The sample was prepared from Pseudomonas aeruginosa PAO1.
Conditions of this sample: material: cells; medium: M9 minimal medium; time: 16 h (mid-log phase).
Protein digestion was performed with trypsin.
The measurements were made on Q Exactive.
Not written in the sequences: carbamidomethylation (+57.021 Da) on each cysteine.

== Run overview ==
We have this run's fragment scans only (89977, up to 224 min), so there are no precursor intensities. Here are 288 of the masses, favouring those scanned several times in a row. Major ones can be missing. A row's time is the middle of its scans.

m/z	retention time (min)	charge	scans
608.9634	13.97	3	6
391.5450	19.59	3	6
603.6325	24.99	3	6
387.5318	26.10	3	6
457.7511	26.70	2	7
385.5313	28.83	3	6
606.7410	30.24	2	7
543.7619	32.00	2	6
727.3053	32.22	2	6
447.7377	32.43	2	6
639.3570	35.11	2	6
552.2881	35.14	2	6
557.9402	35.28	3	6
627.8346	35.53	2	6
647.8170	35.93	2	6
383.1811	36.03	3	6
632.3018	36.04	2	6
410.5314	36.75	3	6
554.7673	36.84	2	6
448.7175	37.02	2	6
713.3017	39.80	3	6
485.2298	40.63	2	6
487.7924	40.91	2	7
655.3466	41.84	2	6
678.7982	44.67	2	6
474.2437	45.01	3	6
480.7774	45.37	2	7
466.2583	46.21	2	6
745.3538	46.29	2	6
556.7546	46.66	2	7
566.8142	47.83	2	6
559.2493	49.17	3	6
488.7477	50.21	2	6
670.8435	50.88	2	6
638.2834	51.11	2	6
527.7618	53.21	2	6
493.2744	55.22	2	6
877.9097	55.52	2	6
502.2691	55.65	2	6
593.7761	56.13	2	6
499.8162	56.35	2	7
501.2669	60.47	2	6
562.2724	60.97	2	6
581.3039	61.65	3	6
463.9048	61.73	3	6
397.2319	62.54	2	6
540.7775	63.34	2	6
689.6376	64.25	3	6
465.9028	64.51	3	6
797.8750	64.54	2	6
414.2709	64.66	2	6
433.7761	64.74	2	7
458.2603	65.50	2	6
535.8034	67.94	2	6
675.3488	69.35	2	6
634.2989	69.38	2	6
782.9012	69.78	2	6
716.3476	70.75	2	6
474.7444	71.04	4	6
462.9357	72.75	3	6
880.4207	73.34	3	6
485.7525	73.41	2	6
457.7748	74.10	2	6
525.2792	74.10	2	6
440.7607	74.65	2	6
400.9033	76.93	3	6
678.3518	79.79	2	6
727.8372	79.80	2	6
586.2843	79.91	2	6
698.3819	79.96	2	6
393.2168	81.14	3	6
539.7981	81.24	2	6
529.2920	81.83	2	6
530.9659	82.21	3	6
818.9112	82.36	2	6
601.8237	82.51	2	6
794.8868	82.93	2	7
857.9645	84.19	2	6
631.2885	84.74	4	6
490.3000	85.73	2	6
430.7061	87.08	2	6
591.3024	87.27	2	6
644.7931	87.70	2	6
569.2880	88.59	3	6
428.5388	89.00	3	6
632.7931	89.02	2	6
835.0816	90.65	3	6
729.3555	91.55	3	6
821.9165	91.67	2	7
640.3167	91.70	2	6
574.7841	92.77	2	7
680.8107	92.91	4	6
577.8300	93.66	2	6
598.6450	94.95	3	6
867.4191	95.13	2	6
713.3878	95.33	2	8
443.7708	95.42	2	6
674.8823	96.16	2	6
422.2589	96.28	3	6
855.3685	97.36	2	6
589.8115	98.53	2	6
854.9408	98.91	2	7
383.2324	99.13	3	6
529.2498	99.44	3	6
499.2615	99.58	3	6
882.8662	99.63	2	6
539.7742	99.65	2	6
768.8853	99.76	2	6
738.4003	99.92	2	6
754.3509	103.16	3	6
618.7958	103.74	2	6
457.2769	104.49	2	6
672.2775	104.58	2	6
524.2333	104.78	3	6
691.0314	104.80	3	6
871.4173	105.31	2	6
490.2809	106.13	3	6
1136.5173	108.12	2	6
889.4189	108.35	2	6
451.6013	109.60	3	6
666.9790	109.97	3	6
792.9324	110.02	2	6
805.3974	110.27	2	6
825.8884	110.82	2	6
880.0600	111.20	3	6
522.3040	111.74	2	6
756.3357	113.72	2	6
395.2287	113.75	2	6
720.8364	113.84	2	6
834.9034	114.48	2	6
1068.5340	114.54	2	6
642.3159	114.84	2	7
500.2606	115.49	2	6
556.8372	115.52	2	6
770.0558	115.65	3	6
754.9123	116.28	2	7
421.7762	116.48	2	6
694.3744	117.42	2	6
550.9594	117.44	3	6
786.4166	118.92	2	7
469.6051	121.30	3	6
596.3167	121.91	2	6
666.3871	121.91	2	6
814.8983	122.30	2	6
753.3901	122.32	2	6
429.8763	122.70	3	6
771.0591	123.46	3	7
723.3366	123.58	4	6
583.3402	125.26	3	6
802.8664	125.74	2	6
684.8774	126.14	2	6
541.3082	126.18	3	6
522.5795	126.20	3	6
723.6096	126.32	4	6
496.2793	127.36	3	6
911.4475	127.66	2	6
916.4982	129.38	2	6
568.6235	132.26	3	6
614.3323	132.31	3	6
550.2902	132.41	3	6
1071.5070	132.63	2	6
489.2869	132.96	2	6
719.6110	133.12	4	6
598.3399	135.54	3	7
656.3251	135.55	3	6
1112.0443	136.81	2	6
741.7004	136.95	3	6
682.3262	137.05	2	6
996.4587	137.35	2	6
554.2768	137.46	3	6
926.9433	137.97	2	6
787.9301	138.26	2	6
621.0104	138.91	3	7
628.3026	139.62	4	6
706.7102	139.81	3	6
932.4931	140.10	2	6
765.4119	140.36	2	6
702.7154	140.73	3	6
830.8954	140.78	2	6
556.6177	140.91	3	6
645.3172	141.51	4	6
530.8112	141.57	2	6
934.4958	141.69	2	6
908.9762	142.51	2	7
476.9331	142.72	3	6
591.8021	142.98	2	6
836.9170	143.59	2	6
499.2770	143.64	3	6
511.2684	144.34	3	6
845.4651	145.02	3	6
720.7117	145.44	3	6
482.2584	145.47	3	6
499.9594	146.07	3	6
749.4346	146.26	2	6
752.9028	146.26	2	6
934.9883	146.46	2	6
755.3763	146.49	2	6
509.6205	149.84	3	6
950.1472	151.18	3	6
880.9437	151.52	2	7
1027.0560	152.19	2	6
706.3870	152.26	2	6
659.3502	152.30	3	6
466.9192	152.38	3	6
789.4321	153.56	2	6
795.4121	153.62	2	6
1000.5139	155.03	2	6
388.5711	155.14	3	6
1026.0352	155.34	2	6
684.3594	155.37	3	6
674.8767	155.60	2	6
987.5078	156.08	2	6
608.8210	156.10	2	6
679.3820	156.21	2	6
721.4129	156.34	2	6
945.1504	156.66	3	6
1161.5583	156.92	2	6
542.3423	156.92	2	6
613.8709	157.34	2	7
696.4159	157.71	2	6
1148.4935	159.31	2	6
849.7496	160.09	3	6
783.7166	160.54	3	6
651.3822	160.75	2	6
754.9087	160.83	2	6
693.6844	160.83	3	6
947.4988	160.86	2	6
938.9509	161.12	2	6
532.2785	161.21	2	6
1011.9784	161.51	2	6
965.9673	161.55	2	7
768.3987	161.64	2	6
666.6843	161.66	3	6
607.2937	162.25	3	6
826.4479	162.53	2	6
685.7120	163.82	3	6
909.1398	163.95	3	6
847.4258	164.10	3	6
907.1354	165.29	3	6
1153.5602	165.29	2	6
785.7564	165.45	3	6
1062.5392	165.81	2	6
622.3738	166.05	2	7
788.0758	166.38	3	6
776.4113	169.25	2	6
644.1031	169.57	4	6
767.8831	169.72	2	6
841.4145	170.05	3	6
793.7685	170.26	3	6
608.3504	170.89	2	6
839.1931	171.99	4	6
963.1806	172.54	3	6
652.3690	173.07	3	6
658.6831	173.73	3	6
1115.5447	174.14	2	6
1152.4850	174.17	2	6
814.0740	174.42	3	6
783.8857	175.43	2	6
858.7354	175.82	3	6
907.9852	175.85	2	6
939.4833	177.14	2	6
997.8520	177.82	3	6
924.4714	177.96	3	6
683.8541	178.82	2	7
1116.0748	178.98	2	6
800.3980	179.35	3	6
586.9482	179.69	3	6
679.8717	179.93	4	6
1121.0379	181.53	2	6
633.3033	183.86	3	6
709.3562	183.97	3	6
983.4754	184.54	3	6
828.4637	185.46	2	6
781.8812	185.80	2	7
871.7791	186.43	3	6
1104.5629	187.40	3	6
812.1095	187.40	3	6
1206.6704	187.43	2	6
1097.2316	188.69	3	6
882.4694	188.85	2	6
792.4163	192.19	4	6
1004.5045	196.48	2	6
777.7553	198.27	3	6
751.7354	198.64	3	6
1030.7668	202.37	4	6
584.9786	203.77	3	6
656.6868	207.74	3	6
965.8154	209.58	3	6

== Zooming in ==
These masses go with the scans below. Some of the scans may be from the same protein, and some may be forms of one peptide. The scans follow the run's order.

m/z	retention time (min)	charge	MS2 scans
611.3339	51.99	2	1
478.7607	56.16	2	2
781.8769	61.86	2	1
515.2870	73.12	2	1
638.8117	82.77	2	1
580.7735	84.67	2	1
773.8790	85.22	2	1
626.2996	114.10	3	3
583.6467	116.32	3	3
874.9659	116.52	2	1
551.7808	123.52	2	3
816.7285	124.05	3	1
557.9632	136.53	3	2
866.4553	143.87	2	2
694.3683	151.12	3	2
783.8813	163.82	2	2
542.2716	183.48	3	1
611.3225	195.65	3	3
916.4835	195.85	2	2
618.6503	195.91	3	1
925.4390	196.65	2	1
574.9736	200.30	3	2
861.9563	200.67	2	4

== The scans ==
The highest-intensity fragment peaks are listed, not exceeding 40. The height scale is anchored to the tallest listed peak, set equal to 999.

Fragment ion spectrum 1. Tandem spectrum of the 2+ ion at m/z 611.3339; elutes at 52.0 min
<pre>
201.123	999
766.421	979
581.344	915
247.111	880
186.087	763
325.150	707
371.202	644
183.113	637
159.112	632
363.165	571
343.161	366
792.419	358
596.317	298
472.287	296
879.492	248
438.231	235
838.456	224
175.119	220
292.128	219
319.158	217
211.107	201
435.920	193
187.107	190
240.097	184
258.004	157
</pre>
Best hit: EVNLGQPIHSK - 90%
Ion assignments: int. GQ 186.087 | a2 201.123 | b2-H2O 211.107 | b3-H2O 325.150 | b3 343.161 | y3 371.202 | b4-H2O 438.231 | y5 581.344 | y7 766.421 | y8 879.492

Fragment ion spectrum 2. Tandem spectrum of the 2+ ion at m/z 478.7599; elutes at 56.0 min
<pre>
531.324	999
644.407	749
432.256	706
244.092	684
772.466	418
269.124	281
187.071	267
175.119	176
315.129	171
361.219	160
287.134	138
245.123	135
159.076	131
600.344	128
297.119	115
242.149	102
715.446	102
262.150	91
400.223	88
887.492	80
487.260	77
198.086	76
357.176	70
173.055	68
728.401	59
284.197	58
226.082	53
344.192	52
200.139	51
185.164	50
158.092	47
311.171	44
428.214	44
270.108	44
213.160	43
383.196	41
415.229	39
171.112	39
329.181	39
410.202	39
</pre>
Best hit: ADGLLSPQR - 99%
Ion assignments: y1-NH3 158.092 | a2 159.076 | y1 175.119 | b2 187.071 | b3-H2O 226.082 | b3 244.092 | int. GLL 284.197 | a4 329.181 | b4 357.176 | y4 487.260 | y5 600.344

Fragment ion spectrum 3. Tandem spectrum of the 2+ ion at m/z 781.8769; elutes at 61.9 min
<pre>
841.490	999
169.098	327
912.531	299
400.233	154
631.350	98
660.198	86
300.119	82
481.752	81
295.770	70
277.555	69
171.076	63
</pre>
Best hit: TSEEGM(+15.99)APLSGAAVAR - 60%; alternatively none of these - 40%
Ion assignments: int. AP 169.098 | b2-H2O 171.076 | b3-H2O 300.119 | y7 631.350 | y9 841.490 | y10 912.531

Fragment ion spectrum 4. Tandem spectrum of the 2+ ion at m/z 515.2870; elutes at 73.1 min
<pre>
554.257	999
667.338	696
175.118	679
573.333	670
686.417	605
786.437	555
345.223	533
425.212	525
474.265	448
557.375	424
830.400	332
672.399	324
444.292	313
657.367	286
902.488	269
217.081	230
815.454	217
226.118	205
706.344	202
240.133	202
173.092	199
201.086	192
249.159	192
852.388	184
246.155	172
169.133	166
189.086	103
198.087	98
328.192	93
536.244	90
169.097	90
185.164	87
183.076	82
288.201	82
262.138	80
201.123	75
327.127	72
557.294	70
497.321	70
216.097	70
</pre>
Best hit: GSVNDLVVAR - 99%
Ion assignments: y1 175.118 | b3-H2O 226.118 | y2 246.155 | y3-NH3 328.192 | y3 345.223 | y4 444.292 | y5 557.375 | b7-H2O 667.338 | y6 672.399 | y7 786.437
Probable co-eluting peptide: GASELVEVAR (2+), giving b3 216.097 | y4 474.265 | b6 557.294 | y5 573.333 | y6 686.417 | y7 815.454 | y8 902.488

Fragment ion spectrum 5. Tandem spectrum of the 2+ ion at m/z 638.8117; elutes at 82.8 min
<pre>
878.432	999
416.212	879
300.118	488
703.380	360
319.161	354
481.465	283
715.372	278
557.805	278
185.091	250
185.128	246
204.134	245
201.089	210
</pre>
Best hit: SPDVYELSNPR - 90%
Ion assignments: b2 185.091 | b3 300.118 | y6 715.372 | y7 878.432

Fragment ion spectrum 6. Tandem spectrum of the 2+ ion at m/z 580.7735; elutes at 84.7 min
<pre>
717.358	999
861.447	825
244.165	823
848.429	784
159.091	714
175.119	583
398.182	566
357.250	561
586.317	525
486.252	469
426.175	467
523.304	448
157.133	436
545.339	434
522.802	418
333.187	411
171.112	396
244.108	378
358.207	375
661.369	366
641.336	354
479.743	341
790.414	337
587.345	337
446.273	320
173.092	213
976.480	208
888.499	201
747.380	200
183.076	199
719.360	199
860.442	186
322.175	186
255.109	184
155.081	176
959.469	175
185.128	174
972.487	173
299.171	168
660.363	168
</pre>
Best hit: EAGWMVENPK - 90%
Ion assignments: immonium W 159.091 | a2 173.092 | b2-H2O 183.076 | y2 244.165 | y3 358.207 | b4-H2O 426.175 | y5 586.317 | y6 717.358
Probable co-eluting peptide: GLQAEDVIASR (2+), giving b2 171.112 | y1 175.119 | b3 299.171 | y3 333.187 | y4 446.273 | y5 545.339 | y6 660.363 | y8 860.442

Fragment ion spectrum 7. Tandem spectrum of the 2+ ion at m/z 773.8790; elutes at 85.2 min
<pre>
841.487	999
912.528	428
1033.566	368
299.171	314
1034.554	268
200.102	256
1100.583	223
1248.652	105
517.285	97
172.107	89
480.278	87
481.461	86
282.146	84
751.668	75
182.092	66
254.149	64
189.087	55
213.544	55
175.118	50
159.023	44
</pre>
Best hit: TSEEGMAPLSGAAVAR - 90%
Ion assignments: y1 175.118 | b2 189.087 | y9 841.487 | y10 912.528 | y12 1100.583
Probable co-eluting peptide: QAVTNPQNTLYAVK (2+), giving b2 200.102 | b3 299.171 | y4 480.278 | y9 1033.566 | y11 1248.652

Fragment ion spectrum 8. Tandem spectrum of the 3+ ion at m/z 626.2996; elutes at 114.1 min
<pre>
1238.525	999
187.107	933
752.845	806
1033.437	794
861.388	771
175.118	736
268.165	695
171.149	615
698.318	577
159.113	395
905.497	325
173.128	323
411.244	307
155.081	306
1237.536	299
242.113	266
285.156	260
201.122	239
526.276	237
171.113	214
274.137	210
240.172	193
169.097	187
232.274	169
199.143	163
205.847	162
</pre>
Best hit: VSVSPGIGFGDYGDDHVR - 99%
Ion assignments: int. PG 155.081 | a2 159.113 | b2-H2O 169.097 | int. GI 171.113 | y1 175.118 | b2 187.107 | int. SPG 242.113 | b3-H2O 268.165 | y3 411.244 | y4 526.276 | y6 698.318 | y14++ 752.845 | y7 861.388 | y9 1033.437 | y11 1237.536

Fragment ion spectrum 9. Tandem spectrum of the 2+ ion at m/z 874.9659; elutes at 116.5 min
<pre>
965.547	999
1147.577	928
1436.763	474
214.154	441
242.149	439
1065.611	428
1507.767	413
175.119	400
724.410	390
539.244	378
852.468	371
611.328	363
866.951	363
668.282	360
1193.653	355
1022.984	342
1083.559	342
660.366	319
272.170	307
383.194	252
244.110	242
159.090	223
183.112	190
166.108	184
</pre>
Best hit: QLANEEVIQLGHIER - 99%
Ion assignments: y1 175.119 | a2 214.154 | b2 242.149 | b5-NH3 539.244 | y5 611.328 | b6-NH3 668.282 | y6 724.410 | y7 852.468 | y8 965.547 | y10 1193.653 | y12 1436.763 | y13 1507.767

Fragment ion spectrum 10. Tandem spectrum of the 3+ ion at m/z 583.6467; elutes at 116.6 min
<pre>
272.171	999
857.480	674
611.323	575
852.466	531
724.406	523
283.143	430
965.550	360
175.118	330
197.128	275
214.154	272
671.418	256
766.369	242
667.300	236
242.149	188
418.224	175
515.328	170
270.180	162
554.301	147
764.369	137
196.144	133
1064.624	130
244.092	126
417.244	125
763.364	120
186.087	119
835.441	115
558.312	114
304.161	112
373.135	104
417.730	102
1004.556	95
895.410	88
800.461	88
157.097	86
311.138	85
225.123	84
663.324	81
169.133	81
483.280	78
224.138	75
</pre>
Same neutral mass as scan 9, at another charge and at about the same time. Shared peaks include scan 9's b2, y1, y5, y6, y7 and y8.
Best hit: QLANEEVIQLGHIER - 99%
Ion assignments: y1 175.118 | int. AN 186.087 | a2 214.154 | b2-H2O 224.138 | b2-NH3 225.123 | b2 242.149 | int. NE 244.092 | y2 304.161 | int. NEE 373.135 | y3 417.244 | y7-H2O++ 417.730 | y7-NH3++ 418.224 | y8++ 483.280 | y4 554.301 | y5 611.323 | b6-H2O 667.300 | y6 724.406 | b7-H2O 766.369 | y7-NH3 835.441 | y7 852.466 | y8 965.550 | y9 1064.624
Probable co-eluting peptide: YFGEGVGIAVR (2+), giving b2 311.138 | y5 515.328 | y7 671.418 | y8 800.461 | y9 857.480

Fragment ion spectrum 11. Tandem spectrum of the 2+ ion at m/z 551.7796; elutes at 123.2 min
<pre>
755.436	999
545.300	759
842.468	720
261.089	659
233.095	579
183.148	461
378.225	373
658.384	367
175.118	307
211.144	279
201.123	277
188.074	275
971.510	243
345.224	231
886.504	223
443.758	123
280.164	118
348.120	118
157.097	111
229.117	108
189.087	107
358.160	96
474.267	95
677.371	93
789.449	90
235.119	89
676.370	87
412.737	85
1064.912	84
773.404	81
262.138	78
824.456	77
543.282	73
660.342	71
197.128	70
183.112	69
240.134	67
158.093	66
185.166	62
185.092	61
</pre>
Best hit: MESPLAELGR - 99%
Ion assignments: int. SP-CO 157.097 | y1-NH3 158.093 | y1 175.118 | int. PL-CO 183.148 | int. SP 185.092 | int. PL 211.144 | a2 233.095 | b2 261.089 | y3 345.224 | b3 348.120 | y7++ 378.225 | y8-H2O++ 412.737 | y4 474.267 | y5 545.300 | y6 658.384 | y7 755.436 | y8-H2O 824.456 | y8 842.468 | y9 971.510

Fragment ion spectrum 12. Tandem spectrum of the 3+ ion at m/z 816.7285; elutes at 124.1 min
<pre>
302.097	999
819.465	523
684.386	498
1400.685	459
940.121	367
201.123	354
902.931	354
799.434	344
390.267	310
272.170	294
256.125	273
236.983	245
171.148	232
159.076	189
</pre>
Best hit: GEDIIDLSM(+15.99)GNPDGPTPPHIVEK selected as M+1 - 55%; alternatively none of these - 45%
Ion assignments: a2 159.076 | b3 302.097 | y7 819.465 | y17++ 902.931

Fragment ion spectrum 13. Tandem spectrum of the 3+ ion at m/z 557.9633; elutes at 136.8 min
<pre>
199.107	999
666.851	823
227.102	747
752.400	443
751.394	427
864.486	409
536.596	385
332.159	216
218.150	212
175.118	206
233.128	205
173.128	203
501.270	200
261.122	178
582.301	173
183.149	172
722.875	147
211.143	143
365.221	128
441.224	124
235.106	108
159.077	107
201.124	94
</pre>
Best hit: IPEPYAHLGSLEFAK - 99%
Ion assignments: a2 183.149 | int. PE-CO 199.107 | y2-NH3 201.124 | b2 211.143 | y2 218.150 | int. PE 227.102 | int. PY-CO 233.128 | int. YA 235.106 | int. PY 261.122 | int. PYA 332.159 | y3 365.221 | y9++ 501.270 | b5-H2O 582.301 | y12++ 666.851 | y7 751.394 | y8 864.486

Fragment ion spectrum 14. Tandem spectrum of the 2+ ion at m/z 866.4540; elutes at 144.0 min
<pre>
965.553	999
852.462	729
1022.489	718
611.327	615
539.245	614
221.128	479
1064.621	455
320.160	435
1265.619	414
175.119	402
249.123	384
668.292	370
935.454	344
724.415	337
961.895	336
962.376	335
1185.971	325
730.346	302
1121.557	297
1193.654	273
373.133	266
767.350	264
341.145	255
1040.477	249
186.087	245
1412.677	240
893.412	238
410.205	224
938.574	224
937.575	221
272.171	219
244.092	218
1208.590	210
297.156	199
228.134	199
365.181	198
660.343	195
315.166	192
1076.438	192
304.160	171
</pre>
Relative to scan 9, the neutral mass is about 17.02 Da lighter. Recurring here: scan 9's y1, y5, y6, y7, y8 and y10.
Best hit: (-17.03)-QLANEEVIQLGHIER - 99%
Ion assignments: y1 175.119 | int. AN 186.087 | int. NE 244.092 | y2 304.160 | int. NEE 373.133 | b4 410.205 | b5 539.245 | y5 611.327 | b6 668.292 | y6 724.415 | b7 767.350 | y7 852.462 | y8 965.553 | y9 1064.621 | y10 1193.654
Probable co-eluting peptide: TFAFGSVSSTSGSLMPR (2+), giving b2 249.123 | y2 272.171 | b3 320.160 | y10 1022.489 | y11 1121.557 | y12 1208.590 | y13 1265.619 | y14 1412.677

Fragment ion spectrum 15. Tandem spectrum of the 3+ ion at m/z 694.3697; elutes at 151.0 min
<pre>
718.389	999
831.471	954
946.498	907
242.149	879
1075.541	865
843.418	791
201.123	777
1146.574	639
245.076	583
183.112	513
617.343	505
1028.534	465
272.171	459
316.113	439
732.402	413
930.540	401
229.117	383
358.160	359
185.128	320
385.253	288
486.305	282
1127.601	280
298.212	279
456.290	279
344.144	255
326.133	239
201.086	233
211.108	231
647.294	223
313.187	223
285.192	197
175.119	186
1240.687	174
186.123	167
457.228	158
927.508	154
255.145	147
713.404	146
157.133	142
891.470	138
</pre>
Best hit: EVDEALALLVGKPVGAQDEK - 90%
Ion assignments: a2 201.123 | b2-H2O 211.108 | b2 229.117 | int. VGK 285.192 | int. LAL 298.212 | int. DEA 316.113 | b3-H2O 326.133 | b3 344.144 | y6 647.294 | y8 843.418 | y10 1028.534 | y11 1127.601 | y12 1240.687

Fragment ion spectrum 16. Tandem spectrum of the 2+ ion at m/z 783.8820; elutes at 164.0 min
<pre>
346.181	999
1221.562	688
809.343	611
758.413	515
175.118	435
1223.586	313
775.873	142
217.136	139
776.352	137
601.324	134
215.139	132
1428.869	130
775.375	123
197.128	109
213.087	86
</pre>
Best hit: unknown

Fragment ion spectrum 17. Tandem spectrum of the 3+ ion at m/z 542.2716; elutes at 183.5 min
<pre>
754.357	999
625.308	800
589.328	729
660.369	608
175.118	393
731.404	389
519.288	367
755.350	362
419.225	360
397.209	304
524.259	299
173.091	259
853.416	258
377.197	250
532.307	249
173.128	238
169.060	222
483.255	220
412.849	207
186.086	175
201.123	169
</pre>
Best hit: TASGIAEAAVETFMAR - 90%
Ion assignments: b2 173.091 | y1 175.118 | y3 377.197 | b6-H2O 483.255 | y4 524.259 | y5 625.308 | y6 754.357 | y7 853.416
Probable co-eluting peptide: ANSPLGEILAAGLANSK (3+), giving b2 186.086 | y4 419.225 | y5 532.307 | y6 589.328 | y7 660.369 | y8 731.404

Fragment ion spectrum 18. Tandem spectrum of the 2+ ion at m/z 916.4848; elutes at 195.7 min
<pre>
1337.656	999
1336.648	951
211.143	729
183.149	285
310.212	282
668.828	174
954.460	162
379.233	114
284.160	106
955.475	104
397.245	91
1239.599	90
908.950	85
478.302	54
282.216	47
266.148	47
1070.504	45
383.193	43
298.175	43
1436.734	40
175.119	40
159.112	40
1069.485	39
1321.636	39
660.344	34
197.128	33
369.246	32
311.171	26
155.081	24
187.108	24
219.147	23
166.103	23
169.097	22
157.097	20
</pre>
Best hit: SVPLVPGIDFFNELER - 99%
Ion assignments: int. PG 155.081 | a2 159.112 | b2-H2O 169.097 | y1 175.119 | int. PL-CO 183.149 | b2 187.108 | int. VP 197.128 | int. PL 211.143 | b3-H2O 266.148 | b3 284.160 | int. VPL 310.212 | b4-H2O 379.233 | int. PGID 383.193 | b4 397.245 | b5-H2O 478.302 | y11++ 668.828 | y7 954.460 | y8 1069.485 | y10 1239.599 | y11 1336.648 | y11 M+1 1337.656

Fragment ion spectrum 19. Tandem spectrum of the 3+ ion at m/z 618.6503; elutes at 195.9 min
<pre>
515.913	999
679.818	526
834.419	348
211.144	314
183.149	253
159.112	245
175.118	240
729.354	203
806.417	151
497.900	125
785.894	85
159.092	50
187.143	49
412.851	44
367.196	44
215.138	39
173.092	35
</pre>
Best hit: SVPLVPGIDFFNELER, carrying a sodium ion in place of a proton (+21.982 Da) at an undetermined site - 40%; alternatively none of these - 60%
Ion assignments: a2 159.112 | y1 175.118 | int. PL-CO 183.149 | int. PL 211.144 | y11++ 679.818 | y12++ 729.354 | y13++ 785.894 | y14++ 834.419

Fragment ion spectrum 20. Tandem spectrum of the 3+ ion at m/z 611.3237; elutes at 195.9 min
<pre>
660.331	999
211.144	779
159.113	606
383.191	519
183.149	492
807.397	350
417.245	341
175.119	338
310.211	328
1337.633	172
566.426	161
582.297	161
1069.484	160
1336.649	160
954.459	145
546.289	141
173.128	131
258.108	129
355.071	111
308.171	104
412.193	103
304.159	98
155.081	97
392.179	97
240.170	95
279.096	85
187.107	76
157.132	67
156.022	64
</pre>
The same neutral mass as scan 18, at another charge and at about the same time. The peaks in common include that scan's b2, y1, y7, y8 and y11.
Best hit: SVPLVPGIDFFNELER - 99%
Ion assignments: int. PG 155.081 | a2 159.113 | y1 175.119 | int. PL-CO 183.149 | b2 187.107 | int. PL 211.144 | y2 304.159 | int. VPL 310.211 | int. PGID 383.191 | y3 417.245 | y4 546.289 | y5 660.331 | y6 807.397 | y7 954.459 | y8 1069.484 | y11 1336.649

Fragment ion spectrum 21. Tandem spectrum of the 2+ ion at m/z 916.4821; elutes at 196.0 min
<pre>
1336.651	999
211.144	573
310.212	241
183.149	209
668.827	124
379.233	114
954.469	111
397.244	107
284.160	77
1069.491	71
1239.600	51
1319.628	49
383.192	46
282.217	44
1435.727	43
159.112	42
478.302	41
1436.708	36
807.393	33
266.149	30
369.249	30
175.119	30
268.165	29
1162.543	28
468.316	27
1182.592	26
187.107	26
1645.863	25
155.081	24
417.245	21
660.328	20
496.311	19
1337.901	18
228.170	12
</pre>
The same neutral mass as scan 20, in a different charge state and at about the same time. The peaks in common include that scan's b2, y1, y3, y5, y6, y7, y8 and y11.
Best hit: SVPLVPGIDFFNELER - 99%
Ion assignments: int. PG 155.081 | a2 159.112 | y1 175.119 | int. PL-CO 183.149 | b2 187.107 | int. PL 211.144 | b3-H2O 266.149 | int. PGI 268.165 | b3 284.160 | int. VPL 310.212 | a4 369.249 | b4-H2O 379.233 | int. PGID 383.192 | b4 397.244 | y3 417.245 | a5 468.316 | b5-H2O 478.302 | b5 496.311 | y5 660.328 | y11++ 668.827 | y6 807.393 | y7 954.469 | y8 1069.491 | y9 1182.592 | y10 1239.600 | y11-NH3 1319.628 | y11 1336.651 | y12 1435.727 | y14 1645.863

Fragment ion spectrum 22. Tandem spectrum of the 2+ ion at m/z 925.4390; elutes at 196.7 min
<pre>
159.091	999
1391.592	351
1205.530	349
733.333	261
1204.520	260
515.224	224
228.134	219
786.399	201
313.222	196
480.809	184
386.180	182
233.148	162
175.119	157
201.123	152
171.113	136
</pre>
Best hit: TFHEAFGGLDEWLGGLT - 90%
Ion assignments: immonium W 159.091 | int. GL 171.113 | int. GGL 228.134 | y2 233.148 | b3 386.180 | b4 515.224 | b6 733.333 | b11 1204.520 | b11 M+1 1205.530

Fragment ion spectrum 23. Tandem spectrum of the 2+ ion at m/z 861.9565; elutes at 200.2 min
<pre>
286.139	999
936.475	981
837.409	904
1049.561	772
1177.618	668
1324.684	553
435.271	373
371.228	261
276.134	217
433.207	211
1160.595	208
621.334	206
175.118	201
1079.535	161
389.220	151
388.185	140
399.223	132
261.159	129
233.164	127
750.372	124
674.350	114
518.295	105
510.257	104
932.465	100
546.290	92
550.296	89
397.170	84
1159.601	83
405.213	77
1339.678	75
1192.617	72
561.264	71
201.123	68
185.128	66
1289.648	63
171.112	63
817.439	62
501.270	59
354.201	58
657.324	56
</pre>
Best hit: IGDLFQLVSEADFIR - 99%
Ion assignments: b2 171.112 | y1 175.118 | int. LF-CO 233.164 | int. LF 261.159 | int. FQ 276.134 | b3 286.139 | a4 371.228 | int. LFQ 389.220 | b4 399.223 | int. GDLF 433.207 | y3 435.271 | a5 518.295 | b5 546.290 | y4 550.296 | y5 621.334 | b6-NH3 657.324 | b6 674.350 | y6 750.372 | y7 837.409 | y8 936.475 | y9 1049.561 | y10-H2O 1159.601 | y10-NH3 1160.595 | y10 1177.618 | y11 1324.684
Probable co-eluting peptide: ALAEFLFDTEEALVR (2+), giving b2 185.128 | y7 817.439 | y8 932.465 | y9 1079.535 | y10 1192.617 | y11 1339.678

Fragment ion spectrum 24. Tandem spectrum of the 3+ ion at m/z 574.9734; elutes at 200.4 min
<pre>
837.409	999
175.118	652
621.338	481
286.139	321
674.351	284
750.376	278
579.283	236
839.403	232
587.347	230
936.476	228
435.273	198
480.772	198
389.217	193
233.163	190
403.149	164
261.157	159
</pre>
The same neutral mass as scan 23, at another charge and at about the same time. The peaks in common include scan 23's b3, b6, y1, y3, y5, y6, y7 and y8.
Best hit: IGDLFQLVSEADFIR - 99%
Ion assignments: y1 175.118 | int. LF-CO 233.163 | int. LF 261.157 | b3 286.139 | int. LFQ 389.217 | int. SEAD 403.149 | y3 435.273 | y5 621.338 | b6 674.351 | y6 750.376 | y7 837.409 | y8 936.476

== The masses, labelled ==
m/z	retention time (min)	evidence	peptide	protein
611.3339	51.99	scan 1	EVNLGQPIHSK	endopeptidase La (Q9HVK8)
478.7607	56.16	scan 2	ADGLLSPQR	Probable aminotransferase (Q9HV83)
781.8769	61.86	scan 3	TSEEGM(+15.99)APLSGAAVAR (uncertain)	endopeptidase La (Q9HVK8), if the peptide is right
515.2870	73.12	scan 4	GSVNDLVVAR	endopeptidase La (Q9HVK8)
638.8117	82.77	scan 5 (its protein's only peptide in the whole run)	SPDVYELSNPR	Uncharacterized protein (Q9HTA6) (rests on one peptide)
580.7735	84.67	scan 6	EAGWMVENPK	Probable aminotransferase (Q9HV83)
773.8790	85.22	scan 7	TSEEGMAPLSGAAVAR	endopeptidase La (Q9HVK8)
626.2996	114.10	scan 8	VSVSPGIGFGDYGDDHVR	Probable aminotransferase (Q9HV83)
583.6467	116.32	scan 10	QLANEEVIQLGHIER	endopeptidase La (Q9HVK8)
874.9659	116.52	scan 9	QLANEEVIQLGHIER	endopeptidase La (Q9HVK8)
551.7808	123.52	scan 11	MESPLAELGR	endopeptidase La (Q9HVK8)
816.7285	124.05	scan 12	GEDIIDLSM(+15.99)GNPDGPTPPHIVEK selected as M+1 (uncertain)	Probable aminotransferase (Q9HV83), if the peptide is right
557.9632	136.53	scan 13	IPEPYAHLGSLEFAK	Probable aminotransferase (Q9HV83)
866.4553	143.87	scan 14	(-17.03)-QLANEEVIQLGHIER	endopeptidase La (Q9HVK8)
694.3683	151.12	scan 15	EVDEALALLVGKPVGAQDEK	endopeptidase La (Q9HVK8)
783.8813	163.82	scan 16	unknown	-
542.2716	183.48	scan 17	TASGIAEAAVETFMAR	Aminotransferase class III-fold pyridoxal phosphate-dependent enzyme (A0A081HHP9)
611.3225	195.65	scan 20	SVPLVPGIDFFNELER	Probable aminotransferase (Q9HV83)
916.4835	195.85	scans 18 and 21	SVPLVPGIDFFNELER	Probable aminotransferase (Q9HV83)
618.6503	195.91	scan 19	SVPLVPGIDFFNELER, carrying a sodium ion in place of a proton (+21.982 Da) at an undetermined site (only a guess)	Probable aminotransferase (Q9HV83), if the peptide is right
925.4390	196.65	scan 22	TFHEAFGGLDEWLGGLT	surE
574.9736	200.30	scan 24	IGDLFQLVSEADFIR	endopeptidase La (Q9HVK8)
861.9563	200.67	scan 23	IGDLFQLVSEADFIR	endopeptidase La (Q9HVK8)

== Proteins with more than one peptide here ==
- Scans 1, 4, 7, 9, 10, 11, 14, 15, 23 and 24: 7 peptides of endopeptidase La (PA4576, Q9HVK8). These scans cover residues 392-401, 469-484, 503-532, 605-615, 747-766 and 772-781 of its 817 residues. Scan 3 may belong here too.
- Scans 2, 6, 8, 13, 18, 20 and 21: 5 peptides of Probable aminotransferase (PA4715, Q9HV83). These scans cover residues 148-163, 316-325, 334-348, 356-373 and 396-404 of its 411 residues. Scans 12 and 19 may belong here too.